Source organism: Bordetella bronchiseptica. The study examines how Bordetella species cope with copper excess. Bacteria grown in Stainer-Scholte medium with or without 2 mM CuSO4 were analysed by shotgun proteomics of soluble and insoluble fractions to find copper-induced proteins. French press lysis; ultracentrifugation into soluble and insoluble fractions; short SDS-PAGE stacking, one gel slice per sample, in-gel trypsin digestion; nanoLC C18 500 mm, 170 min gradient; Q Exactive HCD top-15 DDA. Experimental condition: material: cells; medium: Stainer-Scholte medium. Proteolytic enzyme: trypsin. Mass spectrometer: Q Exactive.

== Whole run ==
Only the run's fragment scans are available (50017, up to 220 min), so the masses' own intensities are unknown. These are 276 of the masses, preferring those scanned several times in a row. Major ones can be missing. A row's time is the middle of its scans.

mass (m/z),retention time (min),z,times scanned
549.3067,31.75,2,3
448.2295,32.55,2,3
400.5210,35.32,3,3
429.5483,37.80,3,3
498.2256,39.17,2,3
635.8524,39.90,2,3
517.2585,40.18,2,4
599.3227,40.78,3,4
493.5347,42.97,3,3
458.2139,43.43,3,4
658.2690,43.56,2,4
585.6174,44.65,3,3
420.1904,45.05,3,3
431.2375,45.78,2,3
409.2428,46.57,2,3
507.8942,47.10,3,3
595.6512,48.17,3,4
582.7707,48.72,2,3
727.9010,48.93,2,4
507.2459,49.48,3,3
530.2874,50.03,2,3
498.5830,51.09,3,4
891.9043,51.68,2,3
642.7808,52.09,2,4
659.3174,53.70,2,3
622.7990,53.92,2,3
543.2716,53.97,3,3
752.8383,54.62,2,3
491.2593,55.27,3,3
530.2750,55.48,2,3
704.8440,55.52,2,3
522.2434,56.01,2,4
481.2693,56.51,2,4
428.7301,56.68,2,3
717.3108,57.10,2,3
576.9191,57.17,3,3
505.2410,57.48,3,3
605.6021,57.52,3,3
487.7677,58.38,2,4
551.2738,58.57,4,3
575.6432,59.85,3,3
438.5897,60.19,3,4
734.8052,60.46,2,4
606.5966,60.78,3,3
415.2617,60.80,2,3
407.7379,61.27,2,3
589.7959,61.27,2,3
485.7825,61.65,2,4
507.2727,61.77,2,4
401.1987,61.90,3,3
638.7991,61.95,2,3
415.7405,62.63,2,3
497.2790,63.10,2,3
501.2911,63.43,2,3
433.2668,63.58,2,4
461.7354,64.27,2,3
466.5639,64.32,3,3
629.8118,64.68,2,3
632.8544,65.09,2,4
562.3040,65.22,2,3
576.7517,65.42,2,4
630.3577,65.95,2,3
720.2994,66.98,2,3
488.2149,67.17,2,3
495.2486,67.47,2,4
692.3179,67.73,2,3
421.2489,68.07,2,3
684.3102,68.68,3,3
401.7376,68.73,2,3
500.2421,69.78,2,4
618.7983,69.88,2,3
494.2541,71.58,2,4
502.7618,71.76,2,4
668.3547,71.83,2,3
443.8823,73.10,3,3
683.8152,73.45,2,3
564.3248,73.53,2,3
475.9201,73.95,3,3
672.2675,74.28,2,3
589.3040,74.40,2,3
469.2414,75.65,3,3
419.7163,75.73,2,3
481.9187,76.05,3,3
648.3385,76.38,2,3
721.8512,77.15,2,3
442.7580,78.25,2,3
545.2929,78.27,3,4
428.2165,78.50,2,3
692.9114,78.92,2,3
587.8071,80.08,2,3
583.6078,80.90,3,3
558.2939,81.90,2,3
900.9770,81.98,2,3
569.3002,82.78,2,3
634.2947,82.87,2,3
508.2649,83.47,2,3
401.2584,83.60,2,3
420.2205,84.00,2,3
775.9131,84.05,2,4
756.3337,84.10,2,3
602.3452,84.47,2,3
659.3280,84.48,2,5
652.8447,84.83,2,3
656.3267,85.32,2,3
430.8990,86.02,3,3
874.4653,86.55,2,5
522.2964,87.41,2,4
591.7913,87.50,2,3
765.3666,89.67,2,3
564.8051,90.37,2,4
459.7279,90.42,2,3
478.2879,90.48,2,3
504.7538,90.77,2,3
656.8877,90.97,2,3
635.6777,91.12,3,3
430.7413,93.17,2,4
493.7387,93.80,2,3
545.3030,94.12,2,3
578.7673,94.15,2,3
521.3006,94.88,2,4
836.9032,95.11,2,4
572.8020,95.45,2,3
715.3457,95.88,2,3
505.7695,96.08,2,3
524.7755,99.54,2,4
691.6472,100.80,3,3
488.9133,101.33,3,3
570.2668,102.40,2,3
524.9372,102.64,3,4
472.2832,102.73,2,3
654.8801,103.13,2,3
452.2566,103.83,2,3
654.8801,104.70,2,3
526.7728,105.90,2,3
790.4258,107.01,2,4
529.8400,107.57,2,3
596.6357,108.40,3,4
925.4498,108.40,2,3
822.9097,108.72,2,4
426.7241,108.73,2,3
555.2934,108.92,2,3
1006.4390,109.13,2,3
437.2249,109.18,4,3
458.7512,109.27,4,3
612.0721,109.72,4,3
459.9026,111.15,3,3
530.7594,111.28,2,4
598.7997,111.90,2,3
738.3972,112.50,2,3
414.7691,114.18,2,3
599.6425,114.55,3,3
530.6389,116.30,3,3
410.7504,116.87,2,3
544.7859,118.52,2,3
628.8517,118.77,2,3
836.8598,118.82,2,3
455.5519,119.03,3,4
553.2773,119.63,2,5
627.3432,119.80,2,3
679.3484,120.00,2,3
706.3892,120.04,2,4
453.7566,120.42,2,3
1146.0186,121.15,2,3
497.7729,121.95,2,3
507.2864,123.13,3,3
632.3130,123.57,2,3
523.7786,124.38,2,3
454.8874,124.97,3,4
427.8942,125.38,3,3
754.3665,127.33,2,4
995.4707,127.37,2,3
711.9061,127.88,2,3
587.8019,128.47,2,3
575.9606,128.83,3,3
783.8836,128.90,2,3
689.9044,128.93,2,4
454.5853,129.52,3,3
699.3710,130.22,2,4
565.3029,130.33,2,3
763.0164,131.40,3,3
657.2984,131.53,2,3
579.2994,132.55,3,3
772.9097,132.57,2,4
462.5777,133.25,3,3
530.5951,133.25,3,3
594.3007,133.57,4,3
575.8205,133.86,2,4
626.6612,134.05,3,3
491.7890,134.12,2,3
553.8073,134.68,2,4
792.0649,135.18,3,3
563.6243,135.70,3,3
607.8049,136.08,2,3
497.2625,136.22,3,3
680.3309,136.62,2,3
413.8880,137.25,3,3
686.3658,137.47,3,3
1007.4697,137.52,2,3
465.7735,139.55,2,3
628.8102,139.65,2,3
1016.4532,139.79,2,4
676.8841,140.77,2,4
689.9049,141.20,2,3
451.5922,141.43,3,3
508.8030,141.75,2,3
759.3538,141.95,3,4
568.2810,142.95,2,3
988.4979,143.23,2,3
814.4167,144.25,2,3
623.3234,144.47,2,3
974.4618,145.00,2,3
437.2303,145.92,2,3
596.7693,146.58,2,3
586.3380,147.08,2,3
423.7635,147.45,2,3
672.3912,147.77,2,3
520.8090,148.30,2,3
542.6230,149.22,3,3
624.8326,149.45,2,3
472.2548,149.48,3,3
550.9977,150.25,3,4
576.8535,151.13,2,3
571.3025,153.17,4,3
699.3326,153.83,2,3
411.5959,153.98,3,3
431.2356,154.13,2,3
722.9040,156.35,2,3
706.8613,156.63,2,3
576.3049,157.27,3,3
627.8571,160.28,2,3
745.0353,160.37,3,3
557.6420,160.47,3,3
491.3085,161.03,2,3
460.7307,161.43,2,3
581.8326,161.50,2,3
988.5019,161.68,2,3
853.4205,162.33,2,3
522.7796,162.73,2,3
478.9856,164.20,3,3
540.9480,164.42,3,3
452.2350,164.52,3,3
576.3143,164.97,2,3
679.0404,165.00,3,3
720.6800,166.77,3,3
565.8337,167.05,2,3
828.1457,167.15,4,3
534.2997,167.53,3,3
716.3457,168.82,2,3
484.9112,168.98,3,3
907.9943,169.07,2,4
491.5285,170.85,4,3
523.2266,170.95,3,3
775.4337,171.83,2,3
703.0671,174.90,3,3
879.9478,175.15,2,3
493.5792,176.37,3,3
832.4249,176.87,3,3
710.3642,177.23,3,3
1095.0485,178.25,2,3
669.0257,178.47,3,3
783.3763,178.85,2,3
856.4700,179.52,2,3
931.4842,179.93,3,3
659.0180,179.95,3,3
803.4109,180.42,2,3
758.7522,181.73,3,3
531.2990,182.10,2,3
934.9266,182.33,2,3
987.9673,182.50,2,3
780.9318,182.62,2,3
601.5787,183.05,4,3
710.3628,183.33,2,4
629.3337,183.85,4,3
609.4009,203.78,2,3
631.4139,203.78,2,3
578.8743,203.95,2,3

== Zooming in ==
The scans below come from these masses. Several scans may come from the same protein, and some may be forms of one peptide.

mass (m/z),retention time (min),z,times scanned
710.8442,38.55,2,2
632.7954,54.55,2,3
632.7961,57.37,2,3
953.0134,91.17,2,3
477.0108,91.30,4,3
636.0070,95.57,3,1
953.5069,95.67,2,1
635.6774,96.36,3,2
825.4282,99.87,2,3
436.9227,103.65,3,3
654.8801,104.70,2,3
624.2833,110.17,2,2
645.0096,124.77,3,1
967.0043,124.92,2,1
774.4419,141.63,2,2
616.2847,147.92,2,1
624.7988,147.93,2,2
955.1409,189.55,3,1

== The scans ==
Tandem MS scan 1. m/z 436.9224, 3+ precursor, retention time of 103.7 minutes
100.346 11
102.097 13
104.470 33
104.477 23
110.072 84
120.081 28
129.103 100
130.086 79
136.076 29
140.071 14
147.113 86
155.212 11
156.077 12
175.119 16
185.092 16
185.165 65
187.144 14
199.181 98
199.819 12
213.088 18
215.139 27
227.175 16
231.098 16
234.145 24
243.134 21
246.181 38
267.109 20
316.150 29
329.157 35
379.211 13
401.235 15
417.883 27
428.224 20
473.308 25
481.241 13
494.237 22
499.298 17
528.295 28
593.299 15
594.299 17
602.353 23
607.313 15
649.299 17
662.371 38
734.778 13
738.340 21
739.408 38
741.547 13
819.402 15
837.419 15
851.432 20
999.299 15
Peaks accounted for: 147.113: y1, 246.181: y2, 473.308: y5, 602.353: y6, 739.408: y7, 227.175: b2, 129.103: y1-H2O, 130.086: y1-NH3, 199.181: a2, 481.241: internal ETLH, 110.072: immonium H
Best hit: LLETLHEGAVVK [99%]
Source protein: 30S ribosomal protein S1 (rpsA, A0ABR4RBB5)

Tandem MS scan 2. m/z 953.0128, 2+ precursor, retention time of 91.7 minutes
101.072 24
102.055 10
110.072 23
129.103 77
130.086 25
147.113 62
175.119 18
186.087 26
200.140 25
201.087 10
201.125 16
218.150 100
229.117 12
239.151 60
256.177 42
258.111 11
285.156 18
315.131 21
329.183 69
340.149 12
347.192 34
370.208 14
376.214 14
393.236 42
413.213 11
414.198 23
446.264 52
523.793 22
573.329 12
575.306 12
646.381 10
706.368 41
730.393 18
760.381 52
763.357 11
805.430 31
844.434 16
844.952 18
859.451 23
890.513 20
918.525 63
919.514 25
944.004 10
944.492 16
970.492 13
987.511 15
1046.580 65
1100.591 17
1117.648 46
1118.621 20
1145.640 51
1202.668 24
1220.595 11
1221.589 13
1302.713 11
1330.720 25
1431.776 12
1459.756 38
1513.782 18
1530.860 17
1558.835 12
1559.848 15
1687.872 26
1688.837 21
Peaks accounted for: 147.113: y1, 218.150: y2, 347.192: y3, 446.264: y4, 575.306: y5, 760.381: y7, 859.451: y8, 987.511: y9, 1100.591: y10, 256.177: b2, 393.236: b3, 706.368: b6, 805.430: b7, 918.525: b8, 1046.580: b9, 523.793: b9++, 1145.640: b10, 573.329: b10++, 1202.668: b11, 1330.720: b12, 1459.756: b13, 730.393: b13++, 1558.835: b14, 1687.872: b15, 844.434: b15++, 129.103: y1-H2O, 130.086: y1-NH3, 200.140: y2-H2O, 201.125: y2-NH3, 329.183: y3-H2O, 970.492: y9-NH3, 239.151: b2-NH3, 376.214: b3-NH3, 1117.648: a10, 1431.776: a13, 944.004: parent-H2O++, 944.492: parent-NH3++, 186.087: internal GQ, 201.087: internal EA, 229.117: internal EV, 258.111: internal QE, 285.156: internal QVG, 315.131: internal GQE, 413.213: internal QVGQ, 414.198: internal VGQE, 101.072: immonium Q, 102.055: immonium E, 110.072: immonium H, 1559.848: b14 isotope
Best hit: VRHPSEVLQVGQEVEAK [99%]
Source protein: 30S ribosomal protein S1 (rpsA, A0ABR4RBB5)

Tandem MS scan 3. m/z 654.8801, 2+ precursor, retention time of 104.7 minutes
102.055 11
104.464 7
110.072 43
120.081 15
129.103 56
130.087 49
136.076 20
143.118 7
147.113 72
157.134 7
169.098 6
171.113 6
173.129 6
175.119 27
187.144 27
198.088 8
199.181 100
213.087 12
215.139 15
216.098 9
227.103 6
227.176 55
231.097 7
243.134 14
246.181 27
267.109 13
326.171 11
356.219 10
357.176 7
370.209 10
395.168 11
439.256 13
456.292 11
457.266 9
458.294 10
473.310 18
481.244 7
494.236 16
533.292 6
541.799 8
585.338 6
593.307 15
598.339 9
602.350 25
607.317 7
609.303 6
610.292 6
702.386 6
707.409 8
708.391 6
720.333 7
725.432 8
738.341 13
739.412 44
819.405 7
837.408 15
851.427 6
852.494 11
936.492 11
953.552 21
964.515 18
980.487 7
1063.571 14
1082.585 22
Same neutral mass as scan 1, at another charge. Shared peaks include that scan's b2, y1, y2, y5, y6 and y7.
Peaks accounted for: 147.113: y1, 246.181: y2, 473.310: y5, 602.350: y6, 739.412: y7, 370.209: y7++, 852.494: y8, 953.552: y9, 1082.585: y10, 541.799: y10++, 598.339: y11++, 227.176: b2, 356.219: b3, 457.266: b4, 707.409: b6, 964.515: b9, 1063.571: b10, 129.103: y1-H2O, 130.087: y1-NH3, 439.256: b4-H2O, 199.181: a2, 143.118: internal AV-CO, 171.113: internal AV, 187.144: internal TL-CO, 213.087: internal ET-H2O, 215.139: internal TL, 231.097: internal ET, 243.134: internal LE, 267.109: internal HE, 357.176: internal EGAV, 395.168: internal HEGA, 481.244: internal ETLH, 102.055: immonium E, 110.072: immonium H
Best hit: LLETLHEGAVVK [99%]
Source protein: 30S ribosomal protein S1 (rpsA, A0ABR4RBB5)

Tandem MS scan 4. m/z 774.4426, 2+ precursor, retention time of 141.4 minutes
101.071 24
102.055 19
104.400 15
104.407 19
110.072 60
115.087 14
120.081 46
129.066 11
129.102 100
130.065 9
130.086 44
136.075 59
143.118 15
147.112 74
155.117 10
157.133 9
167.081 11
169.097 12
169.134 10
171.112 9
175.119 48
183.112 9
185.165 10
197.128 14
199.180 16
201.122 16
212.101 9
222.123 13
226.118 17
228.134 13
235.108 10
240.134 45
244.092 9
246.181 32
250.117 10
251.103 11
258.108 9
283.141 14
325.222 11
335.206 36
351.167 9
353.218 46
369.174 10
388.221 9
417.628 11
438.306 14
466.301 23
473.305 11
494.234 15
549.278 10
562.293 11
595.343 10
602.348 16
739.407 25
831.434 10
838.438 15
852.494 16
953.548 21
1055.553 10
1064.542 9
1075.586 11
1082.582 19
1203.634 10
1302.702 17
Relative to scan 3, the neutral mass is about 239.12 Da heavier. Recurring here: scan 3's y1, y2, y5, y6, y7, y8, y9 and y10. Moved by the same mass: that scan's b2 to 466.301 (b4 here), b3 to 595.343 (b5 here), b9 to 1203.634 (b11 here), b10 to 1302.702 (b12 here).
Peaks accounted for: 147.112: y1, 246.181: y2, 473.305: y5, 602.348: y6, 739.407: y7, 852.494: y8, 953.548: y9, 1082.582: y10, 240.134: b2, 353.218: b3, 466.301: b4, 595.343: b5, 1075.586: b9, 1203.634: b11, 1302.702: b12, 129.102: y1-H2O, 130.086: y1-NH3, 222.123: b2-H2O, 335.206: b3-H2O, 325.222: a3, 438.306: a4, 129.066: internal GA, 143.118: internal AV-CO, 171.112: internal AV, 228.134: internal GAV, 258.108: internal EGA, 101.071: immonium Q, 102.055: immonium E, 110.072: immonium H
Best hit: [-17.0265]-QKLLETLHEGAVVK [99%]
Source protein: 30S ribosomal protein S1 (rpsA, A0ABR4RBB5)

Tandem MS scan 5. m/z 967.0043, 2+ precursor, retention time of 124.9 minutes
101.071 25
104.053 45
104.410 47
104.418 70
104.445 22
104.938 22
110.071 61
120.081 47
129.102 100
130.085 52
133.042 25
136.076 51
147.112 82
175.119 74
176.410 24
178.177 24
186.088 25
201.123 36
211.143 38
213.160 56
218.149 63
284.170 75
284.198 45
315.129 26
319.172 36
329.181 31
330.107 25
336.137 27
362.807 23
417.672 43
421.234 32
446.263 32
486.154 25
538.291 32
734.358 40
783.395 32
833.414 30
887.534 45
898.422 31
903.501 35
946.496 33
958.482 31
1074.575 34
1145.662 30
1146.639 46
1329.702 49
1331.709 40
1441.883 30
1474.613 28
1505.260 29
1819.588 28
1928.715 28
Against scan 2, the neutral mass is about 27.98 Da heavier. The peaks in common include that scan's y1, y2 and y4. Shifted by that mass: scan 2's b6 to 734.358, b7 to 833.414, b8 to 946.496, b9 to 1074.575.
Peaks accounted for: 147.112: y1, 218.149: y2, 446.263: y4, 284.170: b2, 421.234: b3, 734.358: b6, 833.414: b7, 946.496: b8, 1074.575: b9, 129.102: y1-H2O, 130.085: y1-NH3, 201.123: y2-NH3, 329.181: y3-H2O, 958.482: parent-NH3++, 315.129: internal GQE, 101.071: immonium Q, 110.071: immonium H
Best hit: [+27.9949]-VRHPSEVLQVGQEVEAK [85%]; alternatively something unlisted [15%]
Source protein: 30S ribosomal protein S1 (rpsA, A0ABR4RBB5)

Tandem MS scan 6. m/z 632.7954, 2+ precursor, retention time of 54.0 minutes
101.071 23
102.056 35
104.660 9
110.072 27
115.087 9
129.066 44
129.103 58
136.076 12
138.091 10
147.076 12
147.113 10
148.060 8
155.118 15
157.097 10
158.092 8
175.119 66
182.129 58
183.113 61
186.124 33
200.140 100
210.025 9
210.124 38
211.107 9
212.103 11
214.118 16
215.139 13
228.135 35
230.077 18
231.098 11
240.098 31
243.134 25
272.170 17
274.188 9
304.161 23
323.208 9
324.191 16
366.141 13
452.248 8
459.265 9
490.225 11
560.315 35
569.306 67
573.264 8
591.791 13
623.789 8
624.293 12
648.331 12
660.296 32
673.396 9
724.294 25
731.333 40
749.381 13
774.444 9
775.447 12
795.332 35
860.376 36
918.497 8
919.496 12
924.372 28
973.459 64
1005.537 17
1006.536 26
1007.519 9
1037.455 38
Peaks accounted for: 175.119: y1, 304.161: y2, 490.225: y4, 724.294: y6, 795.332: y7, 924.372: y8, 1037.455: y9, 228.135: b2, 158.092: y1-NH3, 573.264: y5-CH4SO, 660.296: y6-CH4SO, 731.333: y7-CH4SO, 860.376: y8-CH4SO, 973.459: y9-CH4SO, 210.124: b2-H2O, 211.107: b2-NH3, 323.208: b3-H2O, 324.191: b3-NH3, 452.248: b4-H2O, 101.071: a1, 200.140: a2, 623.789: parent-H2O++, 102.056: immonium E, 624.293: parent-H2O++ isotope
Best hit: QVLEASM[+15.9949]GEER [99%]
Source protein: 30S ribosomal protein S1 (rpsA, A0ABR4RBB5)
Probably co-isolated: EQSGSTITGQVR (2+, m/z 631.82): 274.188: y2, 459.265: y4, 560.315: y5, 673.396: y6, 774.444: y7, 918.497: y9, 1005.537: y10

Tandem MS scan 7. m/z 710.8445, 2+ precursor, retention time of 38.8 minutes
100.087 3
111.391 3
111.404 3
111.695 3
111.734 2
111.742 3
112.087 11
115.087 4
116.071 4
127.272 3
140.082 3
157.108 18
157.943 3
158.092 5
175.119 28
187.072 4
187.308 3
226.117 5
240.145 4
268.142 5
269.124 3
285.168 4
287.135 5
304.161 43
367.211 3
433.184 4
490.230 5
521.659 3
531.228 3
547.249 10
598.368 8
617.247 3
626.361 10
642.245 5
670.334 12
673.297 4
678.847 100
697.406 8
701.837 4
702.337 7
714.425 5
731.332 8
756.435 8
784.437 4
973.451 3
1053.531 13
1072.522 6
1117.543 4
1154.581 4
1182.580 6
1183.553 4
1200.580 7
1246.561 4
Relative to scan 6, the neutral mass is about 156.10 Da heavier. Recurring here: that scan's y1, y2 and y4.
Peaks accounted for: 175.119: y1, 304.161: y2, 490.230: y4, 285.168: b2, 626.361: b5, 697.406: b6, 784.437: b7, 1117.543: b10, 1246.561: b11, 157.108: y1-H2O, 158.092: y1-NH3, 287.135: y2-NH3, 731.332: y7-CH4SO, 1072.522: y10-CH4SO, 1200.580: y11-CH4SO, 268.142: b2-NH3, 367.211: b3-NH3, 1053.531: b10-CH4SO, 1182.580: b11-CH4SO, 598.368: a5, 756.435: a7, 678.847: parent-CH4SO++, 701.837: parent-H2O++, 702.337: parent-NH3++, 112.087: immonium R-NH3
Best hit: RQVLEASM[+15.9949]GEER [99%]
Source protein: 30S ribosomal protein S1 (rpsA, A0ABR4RBB5)

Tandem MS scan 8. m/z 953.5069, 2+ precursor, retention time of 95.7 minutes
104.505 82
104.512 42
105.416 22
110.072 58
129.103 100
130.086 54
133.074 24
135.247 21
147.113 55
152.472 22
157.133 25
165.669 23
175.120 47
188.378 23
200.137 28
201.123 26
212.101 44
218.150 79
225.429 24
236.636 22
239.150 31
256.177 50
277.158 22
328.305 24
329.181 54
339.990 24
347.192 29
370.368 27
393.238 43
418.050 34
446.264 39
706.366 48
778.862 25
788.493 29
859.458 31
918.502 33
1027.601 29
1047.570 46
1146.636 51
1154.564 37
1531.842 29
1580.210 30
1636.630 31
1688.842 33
Against scan 2, this peptide measures about 0.99 Da heavier. Recurring here: that scan's b2, b3, b6, y1, y2, y3, y4 and y8. Moved by the same mass: that scan's b9 to 1047.570, b10 to 1146.636, b15 to 1688.842.
Peaks accounted for: 147.113: y1, 218.150: y2, 347.192: y3, 446.264: y4, 859.458: y8, 256.177: b2, 393.238: b3, 706.366: b6, 918.502: b8, 1047.570: b9, 1146.636: b10, 1688.842: b15, 129.103: y1-H2O, 130.086: y1-NH3, 201.123: y2-NH3, 329.181: y3-H2O, 239.150: b2-NH3, 110.072: immonium H
Best hit: VRHPSEVLQ[+0.9840]VGQEVEAK [98%]
Source protein: 30S ribosomal protein S1 (rpsA, A0ABR4RBB5)

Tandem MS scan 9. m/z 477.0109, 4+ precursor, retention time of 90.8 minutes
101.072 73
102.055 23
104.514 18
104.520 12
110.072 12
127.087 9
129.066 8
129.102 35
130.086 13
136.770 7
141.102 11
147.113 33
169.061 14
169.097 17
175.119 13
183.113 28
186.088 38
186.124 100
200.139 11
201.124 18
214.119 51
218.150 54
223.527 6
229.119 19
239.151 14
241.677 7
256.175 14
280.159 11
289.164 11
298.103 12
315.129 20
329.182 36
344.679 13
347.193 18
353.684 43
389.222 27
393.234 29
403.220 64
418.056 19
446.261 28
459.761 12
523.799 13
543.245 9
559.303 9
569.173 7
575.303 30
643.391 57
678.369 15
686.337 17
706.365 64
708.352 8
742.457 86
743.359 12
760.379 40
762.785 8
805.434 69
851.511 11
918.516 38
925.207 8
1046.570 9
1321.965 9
The same neutral mass as scan 2, in a different charge state. Recurring here: that scan's b9, b9++, y1, y2, y3, y4, y5 and y7.
Peaks accounted for: 147.113: y1, 218.150: y2, 347.193: y3, 446.261: y4, 575.303: y5, 760.379: y7, 256.175: b2, 393.234: b3, 289.164: b5++, 706.365: b6, 353.684: b6++, 805.434: b7, 403.220: b7++, 918.516: b8, 459.761: b8++, 1046.570: b9, 523.799: b9++, 129.102: y1-H2O, 130.086: y1-NH3, 200.139: y2-H2O, 201.124: y2-NH3, 329.182: y3-H2O, 686.337: y6-NH3, 743.359: y7-NH3, 239.151: b2-NH3, 559.303: b5-H2O, 280.159: b5-H2O++, 344.679: b6-H2O++, 678.369: a6, 186.088: internal GQ, 229.119: internal EV, 315.129: internal GQE, 101.072: immonium Q, 102.055: immonium E, 110.072: immonium H
Best hit: VRHPSEVLQVGQEVEAK [99%]
Source protein: 30S ribosomal protein S1 (rpsA, A0ABR4RBB5)

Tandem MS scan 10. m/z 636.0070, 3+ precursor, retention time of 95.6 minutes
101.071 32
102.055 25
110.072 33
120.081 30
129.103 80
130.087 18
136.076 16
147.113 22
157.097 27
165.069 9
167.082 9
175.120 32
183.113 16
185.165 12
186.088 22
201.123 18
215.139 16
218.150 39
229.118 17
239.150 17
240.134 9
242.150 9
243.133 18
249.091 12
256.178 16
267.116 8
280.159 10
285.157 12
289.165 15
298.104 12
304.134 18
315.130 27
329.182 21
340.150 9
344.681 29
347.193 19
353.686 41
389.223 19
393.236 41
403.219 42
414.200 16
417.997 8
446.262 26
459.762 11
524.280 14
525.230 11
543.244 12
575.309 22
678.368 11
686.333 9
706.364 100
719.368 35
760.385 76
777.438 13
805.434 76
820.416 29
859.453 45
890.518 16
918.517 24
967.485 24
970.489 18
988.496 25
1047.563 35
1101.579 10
The same neutral mass as scan 8, at another charge and at about the same time. Shared peaks include scan 8's b6, b8, b9, y1, y2, y3, y4 and y8.
Peaks accounted for: 147.113: y1, 218.150: y2, 347.193: y3, 446.262: y4, 575.309: y5, 760.385: y7, 859.453: y8, 988.496: y9, 1101.579: y10, 256.178: b2, 393.236: b3, 289.165: b5++, 706.364: b6, 353.686: b6++, 805.434: b7, 403.219: b7++, 918.517: b8, 459.762: b8++, 1047.563: b9, 524.280: b9++, 129.103: y1-H2O, 130.087: y1-NH3, 201.123: y2-NH3, 329.182: y3-H2O, 686.333: y6-NH3, 970.489: y9-H2O, 239.150: b2-NH3, 120.081: b2-NH3++, 280.159: b5-H2O++, 344.681: b6-H2O++, 678.368: a6, 777.438: a7, 890.518: a8, 157.097: internal VG, 186.088: internal GQ, 215.139: internal LQ[+0.9840]-CO, 229.118: internal EV, 243.133: internal LQ[+0.9840], 285.157: internal VGQ, 315.130: internal GQE, 414.200: internal Q[+0.9840]VGQ, 101.071: immonium Q, 102.055: immonium E, 110.072: immonium H
Best hit: VRHPSEVLQ[+0.9840]VGQEVEAK [99%]
Source protein: 30S ribosomal protein S1 (rpsA, A0ABR4RBB5)

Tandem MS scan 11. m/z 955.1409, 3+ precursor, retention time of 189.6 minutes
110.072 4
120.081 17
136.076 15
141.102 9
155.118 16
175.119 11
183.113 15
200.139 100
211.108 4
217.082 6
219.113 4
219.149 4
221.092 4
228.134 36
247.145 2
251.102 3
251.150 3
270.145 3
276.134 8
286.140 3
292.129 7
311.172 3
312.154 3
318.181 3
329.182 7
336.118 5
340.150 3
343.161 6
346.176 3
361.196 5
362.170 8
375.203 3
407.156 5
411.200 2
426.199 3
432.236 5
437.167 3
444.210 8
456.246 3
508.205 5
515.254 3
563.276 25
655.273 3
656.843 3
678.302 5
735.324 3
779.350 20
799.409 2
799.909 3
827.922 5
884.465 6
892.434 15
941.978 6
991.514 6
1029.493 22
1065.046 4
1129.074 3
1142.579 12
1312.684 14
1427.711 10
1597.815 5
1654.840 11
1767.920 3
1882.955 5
Peaks accounted for: 175.119: y1, 361.196: y2, 432.236: y3, 563.276: y4, 678.302: y5, 779.350: y6, 892.434: y7, 1029.493: y8, 515.254: y8++, 1142.579: y9, 1312.684: y11, 656.843: y11++, 1427.711: y12, 1597.815: y14, 799.409: y14++, 1654.840: y15, 827.922: y15++, 1767.920: y16, 884.465: y16++, 1882.955: y17, 941.978: y17++, 991.514: y18++, 1065.046: y19++, 1129.074: y21++, 228.134: b2, 329.182: b3, 444.210: b4, 735.324: b7, 211.108: b2-NH3, 311.172: b3-H2O, 312.154: b3-NH3, 426.199: b4-H2O, 200.139: a2, 217.082: internal TD, 219.113: internal AF, 219.149: internal FV-CO, 221.092: internal YG, 247.145: internal FV, 251.150: internal LH, 276.134: internal GAF, 286.140: internal DLG, 292.129: internal YGA, 318.181: internal AFV, 336.118: internal DYG, 343.161: internal DLGG, 362.170: internal FVD, 375.203: internal GAFV, 407.156: internal DYGA, 437.167: internal TDYG, 110.072: immonium H, 120.081: immonium F, 136.076: immonium Y, 799.909: y14++ isotope
Best hit: NITDYGAFVDLGGIDGLLHITDMAWR [99%]
Source protein: 30S ribosomal protein S1 (rpsA, A0ABR4RBB5)

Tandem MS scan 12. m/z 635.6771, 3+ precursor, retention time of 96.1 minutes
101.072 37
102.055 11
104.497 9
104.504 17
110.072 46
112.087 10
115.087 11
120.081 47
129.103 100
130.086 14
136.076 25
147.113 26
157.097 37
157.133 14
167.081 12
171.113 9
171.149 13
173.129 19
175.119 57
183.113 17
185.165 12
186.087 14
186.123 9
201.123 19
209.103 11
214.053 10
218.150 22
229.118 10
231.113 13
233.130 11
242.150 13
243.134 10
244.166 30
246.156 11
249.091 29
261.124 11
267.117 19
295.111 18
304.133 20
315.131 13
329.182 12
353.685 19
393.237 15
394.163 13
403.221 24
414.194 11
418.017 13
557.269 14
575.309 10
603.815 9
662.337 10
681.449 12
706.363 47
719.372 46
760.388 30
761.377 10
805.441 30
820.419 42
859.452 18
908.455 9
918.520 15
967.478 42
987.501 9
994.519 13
The same neutral mass as scan 2, in a different charge state, but 4 min later. Recurring here: that scan's b7, b8, y1, y2, y5, y7, y8 and y9.
Peaks accounted for: 147.113: y1, 218.150: y2, 575.309: y5, 760.388: y7, 859.452: y8, 987.501: y9, 393.237: b3, 706.363: b6, 353.685: b6++, 805.441: b7, 403.221: b7++, 918.520: b8, 129.103: y1-H2O, 130.086: y1-NH3, 201.123: y2-NH3, 329.182: y3-H2O, 120.081: b2-NH3++, 315.131: internal GQE, 101.072: immonium Q, 102.055: immonium E, 110.072: immonium H, 112.087: immonium R-NH3
Best hit: VRHPSEVLQVGQEVEAK [99%]
Source protein: 30S ribosomal protein S1 (rpsA, A0ABR4RBB5)

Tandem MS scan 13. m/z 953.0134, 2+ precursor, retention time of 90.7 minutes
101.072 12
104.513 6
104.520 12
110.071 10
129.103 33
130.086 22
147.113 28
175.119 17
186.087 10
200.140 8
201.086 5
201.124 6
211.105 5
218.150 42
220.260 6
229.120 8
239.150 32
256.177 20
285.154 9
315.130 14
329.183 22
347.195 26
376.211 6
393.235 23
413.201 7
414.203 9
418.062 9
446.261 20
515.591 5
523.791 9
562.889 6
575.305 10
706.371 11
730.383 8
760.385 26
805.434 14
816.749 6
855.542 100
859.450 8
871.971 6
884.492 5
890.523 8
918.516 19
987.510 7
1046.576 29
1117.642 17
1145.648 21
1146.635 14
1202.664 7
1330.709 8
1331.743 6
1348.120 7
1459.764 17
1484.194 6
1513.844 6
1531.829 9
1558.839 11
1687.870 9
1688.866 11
The same precursor as scan 2. The peaks in common include scan 2's y1, y2, y3, y4, y5, y7, y8 and y9.
Peaks accounted for: 147.113: y1, 218.150: y2, 347.195: y3, 446.261: y4, 575.305: y5, 760.385: y7, 859.450: y8, 987.510: y9, 256.177: b2, 393.235: b3, 706.371: b6, 805.434: b7, 918.516: b8, 1046.576: b9, 523.791: b9++, 1145.648: b10, 1202.664: b11, 1330.709: b12, 1459.764: b13, 730.383: b13++, 1558.839: b14, 1687.870: b15, 129.103: y1-H2O, 130.086: y1-NH3, 200.140: y2-H2O, 201.124: y2-NH3, 329.183: y3-H2O, 239.150: b2-NH3, 376.211: b3-NH3, 890.523: a8, 1117.642: a10, 186.087: internal GQ, 201.086: internal EA, 229.120: internal EV, 285.154: internal QVG, 315.130: internal GQE, 413.201: internal PSEV, 101.072: immonium Q, 110.071: immonium H, 1688.866: b15 isotope
Best hit: VRHPSEVLQVGQEVEAK [99%]
Source protein: 30S ribosomal protein S1 (rpsA, A0ABR4RBB5)

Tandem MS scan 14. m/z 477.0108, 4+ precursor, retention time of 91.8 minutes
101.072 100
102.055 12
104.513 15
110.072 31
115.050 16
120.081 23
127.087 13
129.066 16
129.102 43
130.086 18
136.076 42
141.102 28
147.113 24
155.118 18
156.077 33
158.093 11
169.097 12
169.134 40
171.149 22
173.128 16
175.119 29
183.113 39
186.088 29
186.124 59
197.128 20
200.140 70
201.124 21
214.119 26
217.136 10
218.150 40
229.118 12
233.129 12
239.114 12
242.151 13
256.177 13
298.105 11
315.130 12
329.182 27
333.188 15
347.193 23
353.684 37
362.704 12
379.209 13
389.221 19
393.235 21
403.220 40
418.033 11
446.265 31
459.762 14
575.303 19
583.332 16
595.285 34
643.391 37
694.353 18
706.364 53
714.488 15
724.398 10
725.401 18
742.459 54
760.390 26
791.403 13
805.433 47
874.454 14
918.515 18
The same precursor as scan 9. Shared peaks include scan 9's b8, b8++, y1, y2, y3, y4, y5 and y7.
Peaks accounted for: 147.113: y1, 218.150: y2, 347.193: y3, 446.265: y4, 575.303: y5, 760.390: y7, 256.177: b2, 393.235: b3, 706.364: b6, 353.684: b6++, 805.433: b7, 403.220: b7++, 918.515: b8, 459.762: b8++, 129.102: y1-H2O, 130.086: y1-NH3, 200.140: y2-H2O, 201.124: y2-NH3, 329.182: y3-H2O, 120.081: b2-NH3++, 315.130: internal GQE, 101.072: immonium Q, 102.055: immonium E, 110.072: immonium H
Best hit: VRHPSEVLQVGQEVEAK [99%]
Source protein: 30S ribosomal protein S1 (rpsA, A0ABR4RBB5)

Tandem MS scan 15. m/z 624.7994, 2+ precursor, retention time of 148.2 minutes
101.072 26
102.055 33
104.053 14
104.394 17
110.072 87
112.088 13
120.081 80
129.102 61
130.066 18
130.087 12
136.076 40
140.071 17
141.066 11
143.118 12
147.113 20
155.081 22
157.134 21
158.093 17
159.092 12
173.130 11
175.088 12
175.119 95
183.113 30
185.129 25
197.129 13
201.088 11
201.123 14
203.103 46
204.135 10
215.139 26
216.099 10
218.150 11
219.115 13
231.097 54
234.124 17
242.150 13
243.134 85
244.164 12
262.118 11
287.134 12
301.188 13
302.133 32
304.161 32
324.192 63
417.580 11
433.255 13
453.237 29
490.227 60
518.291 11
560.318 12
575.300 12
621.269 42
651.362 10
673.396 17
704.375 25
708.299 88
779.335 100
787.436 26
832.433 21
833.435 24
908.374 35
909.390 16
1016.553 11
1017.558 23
Compared with scan 6, this peptide measures about 15.99 Da lighter. The peaks in common include scan 6's y1, y2 and y4. Shifted by that mass: that scan's y6 to 708.299, y7 to 779.335, y8 to 908.374.
Peaks accounted for: 175.119: y1, 304.161: y2, 490.227: y4, 621.269: y5, 708.299: y6, 779.335: y7, 908.374: y8, 158.093: y1-NH3, 287.134: y2-NH3, 302.133: y5-H2O++, 324.192: b3-NH3, 453.237: b4-NH3, 101.072: a1, 102.055: immonium E, 104.053: immonium M, 112.088: immonium R-NH3
Best hit: QVLEASMGEER [99%]
Source protein: 30S ribosomal protein S1 (rpsA, A0ABR4RBB5)
Probably co-isolated: TEALQWTLER (2+, m/z 623.83): 231.097: b2, 518.291: y4, 704.375: y5, 832.433: y6, 1016.553: y8

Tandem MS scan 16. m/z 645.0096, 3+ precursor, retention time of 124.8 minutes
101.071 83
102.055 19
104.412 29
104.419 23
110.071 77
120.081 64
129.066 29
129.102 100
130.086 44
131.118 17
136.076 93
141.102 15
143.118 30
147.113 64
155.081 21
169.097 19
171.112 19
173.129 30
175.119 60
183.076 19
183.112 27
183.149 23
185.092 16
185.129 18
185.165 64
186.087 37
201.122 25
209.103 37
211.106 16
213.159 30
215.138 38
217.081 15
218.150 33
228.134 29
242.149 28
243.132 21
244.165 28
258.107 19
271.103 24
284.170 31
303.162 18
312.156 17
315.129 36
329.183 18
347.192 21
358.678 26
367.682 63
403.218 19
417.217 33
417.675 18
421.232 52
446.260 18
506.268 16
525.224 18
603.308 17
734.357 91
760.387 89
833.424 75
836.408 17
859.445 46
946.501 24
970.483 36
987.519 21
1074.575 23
The same neutral mass as scan 5, at another charge and at about the same time. Recurring here: that scan's b3, b6, b7, b8, b9, y1, y2 and y4.
Peaks accounted for: 147.113: y1, 218.150: y2, 347.192: y3, 446.260: y4, 760.387: y7, 859.445: y8, 987.519: y9, 284.170: b2, 421.232: b3, 303.162: b5++, 734.357: b6, 367.682: b6++, 833.424: b7, 417.217: b7++, 946.501: b8, 1074.575: b9, 129.102: y1-H2O, 130.086: y1-NH3, 201.122: y2-NH3, 329.183: y3-H2O, 970.483: y9-NH3, 403.218: b3-H2O, 358.678: b6-H2O++, 185.092: internal PS, 185.165: internal VL-CO, 186.087: internal GQ, 213.159: internal VL, 217.081: internal SE, 228.134: internal QV, 242.149: internal LQ, 258.107: internal QE, 315.129: internal GQE, 101.071: immonium Q, 102.055: immonium E, 110.071: immonium H
Best hit: [+27.9949]-VRHPSEVLQVGQEVEAK [90%]
Source protein: 30S ribosomal protein S1 (rpsA, A0ABR4RBB5)

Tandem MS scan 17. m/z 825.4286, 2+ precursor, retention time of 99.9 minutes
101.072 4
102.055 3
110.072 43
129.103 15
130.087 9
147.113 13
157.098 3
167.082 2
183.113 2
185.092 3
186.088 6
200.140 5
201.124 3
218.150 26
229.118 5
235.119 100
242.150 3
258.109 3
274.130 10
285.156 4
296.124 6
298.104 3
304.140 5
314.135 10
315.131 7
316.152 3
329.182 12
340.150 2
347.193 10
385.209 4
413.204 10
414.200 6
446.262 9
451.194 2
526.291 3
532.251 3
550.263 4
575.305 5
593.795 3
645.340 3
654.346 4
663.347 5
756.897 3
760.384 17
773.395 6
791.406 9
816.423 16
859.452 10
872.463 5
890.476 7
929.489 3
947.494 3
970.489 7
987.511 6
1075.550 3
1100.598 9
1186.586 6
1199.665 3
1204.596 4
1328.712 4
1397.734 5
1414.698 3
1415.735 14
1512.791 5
Relative to scan 12, this peptide measures about 255.17 Da lighter. Recurring here: scan 12's y1, y2, y5, y7, y8 and y9. Shifted by that mass: that scan's b6 to 451.194 (b4 here), b7 to 550.263 (b5 here), b8 to 663.347 (b6 here).
Peaks accounted for: 147.113: y1, 218.150: y2, 347.193: y3, 446.262: y4, 575.305: y5, 760.384: y7, 859.452: y8, 987.511: y9, 1100.598: y10, 1199.665: y11, 1328.712: y12, 1415.735: y13, 1512.791: y14, 756.897: y14++, 235.119: b2, 451.194: b4, 550.263: b5, 663.347: b6, 791.406: b7, 890.476: b8, 947.494: b9, 1075.550: b10, 1204.596: b11, 129.103: y1-H2O, 130.087: y1-NH3, 200.140: y2-H2O, 201.124: y2-NH3, 329.182: y3-H2O, 970.489: y9-NH3, 1397.734: y13-H2O, 304.140: b3-H2O, 532.251: b5-H2O, 645.340: b6-H2O, 773.395: b7-H2O, 872.463: b8-H2O, 929.489: b9-H2O, 1186.586: b11-H2O, 593.795: b11-H2O++, 1414.698: b13-H2O, 816.423: parent-H2O++, 157.098: internal VG, 167.082: internal PS-H2O, 185.092: internal PS, 186.088: internal GQ, 229.118: internal EV, 242.150: internal LQ, 258.109: internal QE, 285.156: internal QVG, 296.124: internal PSE-H2O, 314.135: internal PSE, 315.131: internal GQE, 316.152: internal SEV, 413.204: internal PSEV, 414.200: internal VGQE, 526.291: internal PSEVL, 654.346: internal PSEVLQ, 101.072: immonium Q, 102.055: immonium E, 110.072: immonium H
Best hit: HPSEVLQVGQEVEAK [99%]
Source protein: 30S ribosomal protein S1 (rpsA, A0ABR4RBB5)

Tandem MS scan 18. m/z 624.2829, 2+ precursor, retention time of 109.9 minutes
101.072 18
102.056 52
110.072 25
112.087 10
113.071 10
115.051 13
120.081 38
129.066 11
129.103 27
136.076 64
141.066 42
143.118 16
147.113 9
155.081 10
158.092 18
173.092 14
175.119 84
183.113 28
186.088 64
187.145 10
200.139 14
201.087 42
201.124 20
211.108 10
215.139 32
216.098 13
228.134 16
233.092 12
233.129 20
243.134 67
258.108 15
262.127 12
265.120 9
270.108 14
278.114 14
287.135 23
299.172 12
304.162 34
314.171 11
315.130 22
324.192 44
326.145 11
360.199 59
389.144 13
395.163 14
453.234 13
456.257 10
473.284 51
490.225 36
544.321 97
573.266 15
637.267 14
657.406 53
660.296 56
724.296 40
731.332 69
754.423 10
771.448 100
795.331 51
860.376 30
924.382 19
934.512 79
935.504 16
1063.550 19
Against scan 6, the neutral mass is about 17.02 Da lighter. Shared peaks include that scan's y1, y2, y4, y6, y7 and y8. Moved by the same mass: that scan's b2 to 211.108.
Peaks accounted for: 175.119: y1, 304.162: y2, 490.225: y4, 637.267: y5, 724.296: y6, 795.331: y7, 924.382: y8, 211.108: b2, 324.192: b3, 453.234: b4, 158.092: y1-NH3, 287.135: y2-NH3, 573.266: y5-CH4SO, 660.296: y6-CH4SO, 731.332: y7-CH4SO, 860.376: y8-CH4SO, 183.113: a2, 314.171: internal LEA, 101.072: immonium Q, 102.056: immonium E, 112.087: immonium R-NH3
Best hit: [-17.0265]-QVLEASM[+15.9949]GEER [99%]
Source protein: 30S ribosomal protein S1 (rpsA, A0ABR4RBB5)
Probably co-isolated: GGAEYNLALGQR (2+, m/z 624.82): 115.051: b2, 186.088: b3, 315.130: b4, 360.199: y3, 473.284: y4, 544.321: y5, 657.406: y6, 771.448: y7, 934.512: y8, 1063.550: y9

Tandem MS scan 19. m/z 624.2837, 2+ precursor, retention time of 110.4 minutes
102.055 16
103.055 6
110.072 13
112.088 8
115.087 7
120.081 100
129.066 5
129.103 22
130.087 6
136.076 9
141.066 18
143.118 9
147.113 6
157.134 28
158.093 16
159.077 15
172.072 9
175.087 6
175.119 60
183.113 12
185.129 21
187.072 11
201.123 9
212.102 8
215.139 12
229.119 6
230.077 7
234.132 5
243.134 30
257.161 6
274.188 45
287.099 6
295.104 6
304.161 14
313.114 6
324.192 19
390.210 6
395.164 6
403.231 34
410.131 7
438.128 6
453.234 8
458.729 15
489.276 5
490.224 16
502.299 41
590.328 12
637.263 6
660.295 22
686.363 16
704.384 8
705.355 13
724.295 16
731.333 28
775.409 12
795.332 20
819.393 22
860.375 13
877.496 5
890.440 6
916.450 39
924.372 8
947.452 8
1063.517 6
The same precursor as scan 18. The peaks in common include that scan's b4, y1, y2, y4, y5, y6, y7 and y8.
Peaks accounted for: 175.119: y1, 304.161: y2, 490.224: y4, 637.263: y5, 724.295: y6, 795.332: y7, 924.372: y8, 324.192: b3, 453.234: b4, 158.093: y1-NH3, 660.295: y6-CH4SO, 731.333: y7-CH4SO, 860.375: y8-CH4SO, 183.113: a2, 102.055: immonium E, 112.088: immonium R-NH3
Best hit: [-17.0265]-QVLEASM[+15.9949]GEER [99%]
Source protein: 30S ribosomal protein S1 (rpsA, A0ABR4RBB5)

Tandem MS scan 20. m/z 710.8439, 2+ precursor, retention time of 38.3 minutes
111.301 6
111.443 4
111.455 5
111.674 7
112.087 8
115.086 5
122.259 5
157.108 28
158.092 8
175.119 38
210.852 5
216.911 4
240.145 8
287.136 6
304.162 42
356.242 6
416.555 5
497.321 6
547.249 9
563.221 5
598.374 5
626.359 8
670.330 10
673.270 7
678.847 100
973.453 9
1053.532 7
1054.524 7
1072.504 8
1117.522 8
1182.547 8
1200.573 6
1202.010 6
Same precursor as scan 7. The peaks in common include that scan's b5, b10, y1 and y2.
Peaks accounted for: 175.119: y1, 304.162: y2, 497.321: b4, 626.359: b5, 1117.522: b10, 157.108: y1-H2O, 158.092: y1-NH3, 287.136: y2-NH3, 973.453: y9-CH4SO, 1053.532: b10-CH4SO, 356.242: a3, 678.847: parent-CH4SO++, 112.087: immonium R-NH3
Best hit: RQVLEASM[+15.9949]GEER [90%]
Source protein: 30S ribosomal protein S1 (rpsA, A0ABR4RBB5)

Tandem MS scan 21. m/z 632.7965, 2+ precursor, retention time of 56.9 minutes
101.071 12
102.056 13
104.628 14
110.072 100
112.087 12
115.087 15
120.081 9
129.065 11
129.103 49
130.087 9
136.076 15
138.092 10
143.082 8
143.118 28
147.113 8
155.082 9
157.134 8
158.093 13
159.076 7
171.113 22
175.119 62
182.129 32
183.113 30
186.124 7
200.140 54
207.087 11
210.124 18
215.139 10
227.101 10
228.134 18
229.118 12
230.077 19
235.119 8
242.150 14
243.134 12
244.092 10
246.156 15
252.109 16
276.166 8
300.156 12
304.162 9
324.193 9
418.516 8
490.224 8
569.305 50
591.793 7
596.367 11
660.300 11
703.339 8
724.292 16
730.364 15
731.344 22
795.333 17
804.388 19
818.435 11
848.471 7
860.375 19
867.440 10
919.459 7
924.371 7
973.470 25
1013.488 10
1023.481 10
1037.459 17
Same precursor as scan 6, but 3 min later. Recurring here: scan 6's b2, y1, y2, y4, y6, y7, y8 and y9.
Peaks accounted for: 175.119: y1, 304.162: y2, 490.224: y4, 724.292: y6, 795.333: y7, 924.371: y8, 1037.459: y9, 228.134: b2, 158.093: y1-NH3, 660.300: y6-CH4SO, 860.375: y8-CH4SO, 210.124: b2-H2O, 324.193: b3-NH3, 101.071: a1, 200.140: a2, 102.056: immonium E, 112.087: immonium R-NH3
Best hit: QVLEASM[+15.9949]GEER [99%]
Source protein: 30S ribosomal protein S1 (rpsA, A0ABR4RBB5)

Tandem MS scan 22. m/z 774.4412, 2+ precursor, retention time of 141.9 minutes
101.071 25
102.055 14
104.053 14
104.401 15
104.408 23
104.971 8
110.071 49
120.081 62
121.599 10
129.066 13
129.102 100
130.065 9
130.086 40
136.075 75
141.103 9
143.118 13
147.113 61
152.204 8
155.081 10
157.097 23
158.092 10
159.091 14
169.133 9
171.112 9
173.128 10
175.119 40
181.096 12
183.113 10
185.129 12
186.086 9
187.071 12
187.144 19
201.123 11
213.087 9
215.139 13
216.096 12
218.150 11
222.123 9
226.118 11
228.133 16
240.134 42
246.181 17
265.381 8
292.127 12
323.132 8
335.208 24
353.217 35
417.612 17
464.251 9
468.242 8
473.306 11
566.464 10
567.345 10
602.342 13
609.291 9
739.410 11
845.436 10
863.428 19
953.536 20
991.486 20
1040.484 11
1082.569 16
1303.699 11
The same precursor as scan 4. Recurring here: scan 4's b3, y1, y2, y5, y6, y7, y9 and y10.
Peaks accounted for: 147.113: y1, 246.181: y2, 473.306: y5, 602.342: y6, 739.410: y7, 953.536: y9, 1082.569: y10, 240.134: b2, 353.217: b3, 129.102: y1-H2O, 130.086: y1-NH3, 222.123: b2-H2O, 335.208: b3-H2O, 228.133: internal GAV, 101.071: immonium Q, 102.055: immonium E, 110.071: immonium H
Best hit: [-17.0265]-QKLLETLHEGAVVK [99%]
Source protein: 30S ribosomal protein S1 (rpsA, A0ABR4RBB5)

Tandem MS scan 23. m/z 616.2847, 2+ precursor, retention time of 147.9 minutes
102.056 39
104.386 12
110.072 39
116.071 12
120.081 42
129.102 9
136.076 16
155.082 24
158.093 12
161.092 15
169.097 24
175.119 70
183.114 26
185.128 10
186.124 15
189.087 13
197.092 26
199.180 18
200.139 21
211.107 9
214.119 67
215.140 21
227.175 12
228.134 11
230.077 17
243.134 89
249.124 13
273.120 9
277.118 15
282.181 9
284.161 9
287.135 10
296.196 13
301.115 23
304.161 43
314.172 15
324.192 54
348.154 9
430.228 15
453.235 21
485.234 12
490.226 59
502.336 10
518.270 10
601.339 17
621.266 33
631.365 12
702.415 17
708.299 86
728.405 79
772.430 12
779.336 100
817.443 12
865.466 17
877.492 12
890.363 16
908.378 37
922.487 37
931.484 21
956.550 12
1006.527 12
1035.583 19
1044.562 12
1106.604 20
Compared with scan 18, the neutral mass is about 16.00 Da lighter. The peaks in common include that scan's b2, b3, b4, y1, y2 and y4. Shifted by that mass: that scan's y5 to 621.266, y6 to 708.299, y7 to 779.336, y8 to 908.378.
Peaks accounted for: 175.119: y1, 304.161: y2, 490.226: y4, 621.266: y5, 708.299: y6, 779.336: y7, 908.378: y8, 211.107: b2, 324.192: b3, 453.235: b4, 158.093: y1-NH3, 287.135: y2-NH3, 890.363: y8-H2O, 183.114: a2, 296.196: a3, 314.172: internal LEA, 102.056: immonium E
Best hit: [-17.0265]-QVLEASMGEER [99%]
Source protein: 30S ribosomal protein S1 (rpsA, A0ABR4RBB5)

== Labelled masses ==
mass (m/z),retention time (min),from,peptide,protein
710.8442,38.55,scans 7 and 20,RQVLEASM[+15.9949]GEER,rpsA
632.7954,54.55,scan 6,QVLEASM[+15.9949]GEER,rpsA
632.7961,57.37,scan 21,QVLEASM[+15.9949]GEER,rpsA
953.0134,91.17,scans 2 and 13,VRHPSEVLQVGQEVEAK,rpsA
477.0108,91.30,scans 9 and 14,VRHPSEVLQVGQEVEAK,rpsA
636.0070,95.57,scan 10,VRHPSEVLQ[+0.9840]VGQEVEAK,rpsA
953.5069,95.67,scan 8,VRHPSEVLQ[+0.9840]VGQEVEAK,rpsA
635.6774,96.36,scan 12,VRHPSEVLQVGQEVEAK,rpsA
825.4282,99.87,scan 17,HPSEVLQVGQEVEAK,rpsA
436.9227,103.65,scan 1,LLETLHEGAVVK,rpsA
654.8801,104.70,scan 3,LLETLHEGAVVK,rpsA
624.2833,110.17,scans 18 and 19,[-17.0265]-QVLEASM[+15.9949]GEER,rpsA
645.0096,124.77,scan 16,[+27.9949]-VRHPSEVLQVGQEVEAK,rpsA
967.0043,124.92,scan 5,[+27.9949]-VRHPSEVLQVGQEVEAK,rpsA
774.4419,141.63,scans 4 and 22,[-17.0265]-QKLLETLHEGAVVK,rpsA
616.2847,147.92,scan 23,[-17.0265]-QVLEASMGEER,rpsA
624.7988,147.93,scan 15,QVLEASMGEER,rpsA
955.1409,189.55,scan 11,NITDYGAFVDLGGIDGLLHITDMAWR,rpsA

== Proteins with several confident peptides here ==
- Scans 1, 2, 3, 4, 5, 6, 7, 8, 9, 10, 11, 12, 13, 14, 15, 16, 17, 18, 19, 20, 21, 22 and 23: 7 peptides of 30S ribosomal protein S1 (rpsA, A0ABR4RBB5). These scans cover residues 181-206, 211-236 and 238-254 of its 571 residues.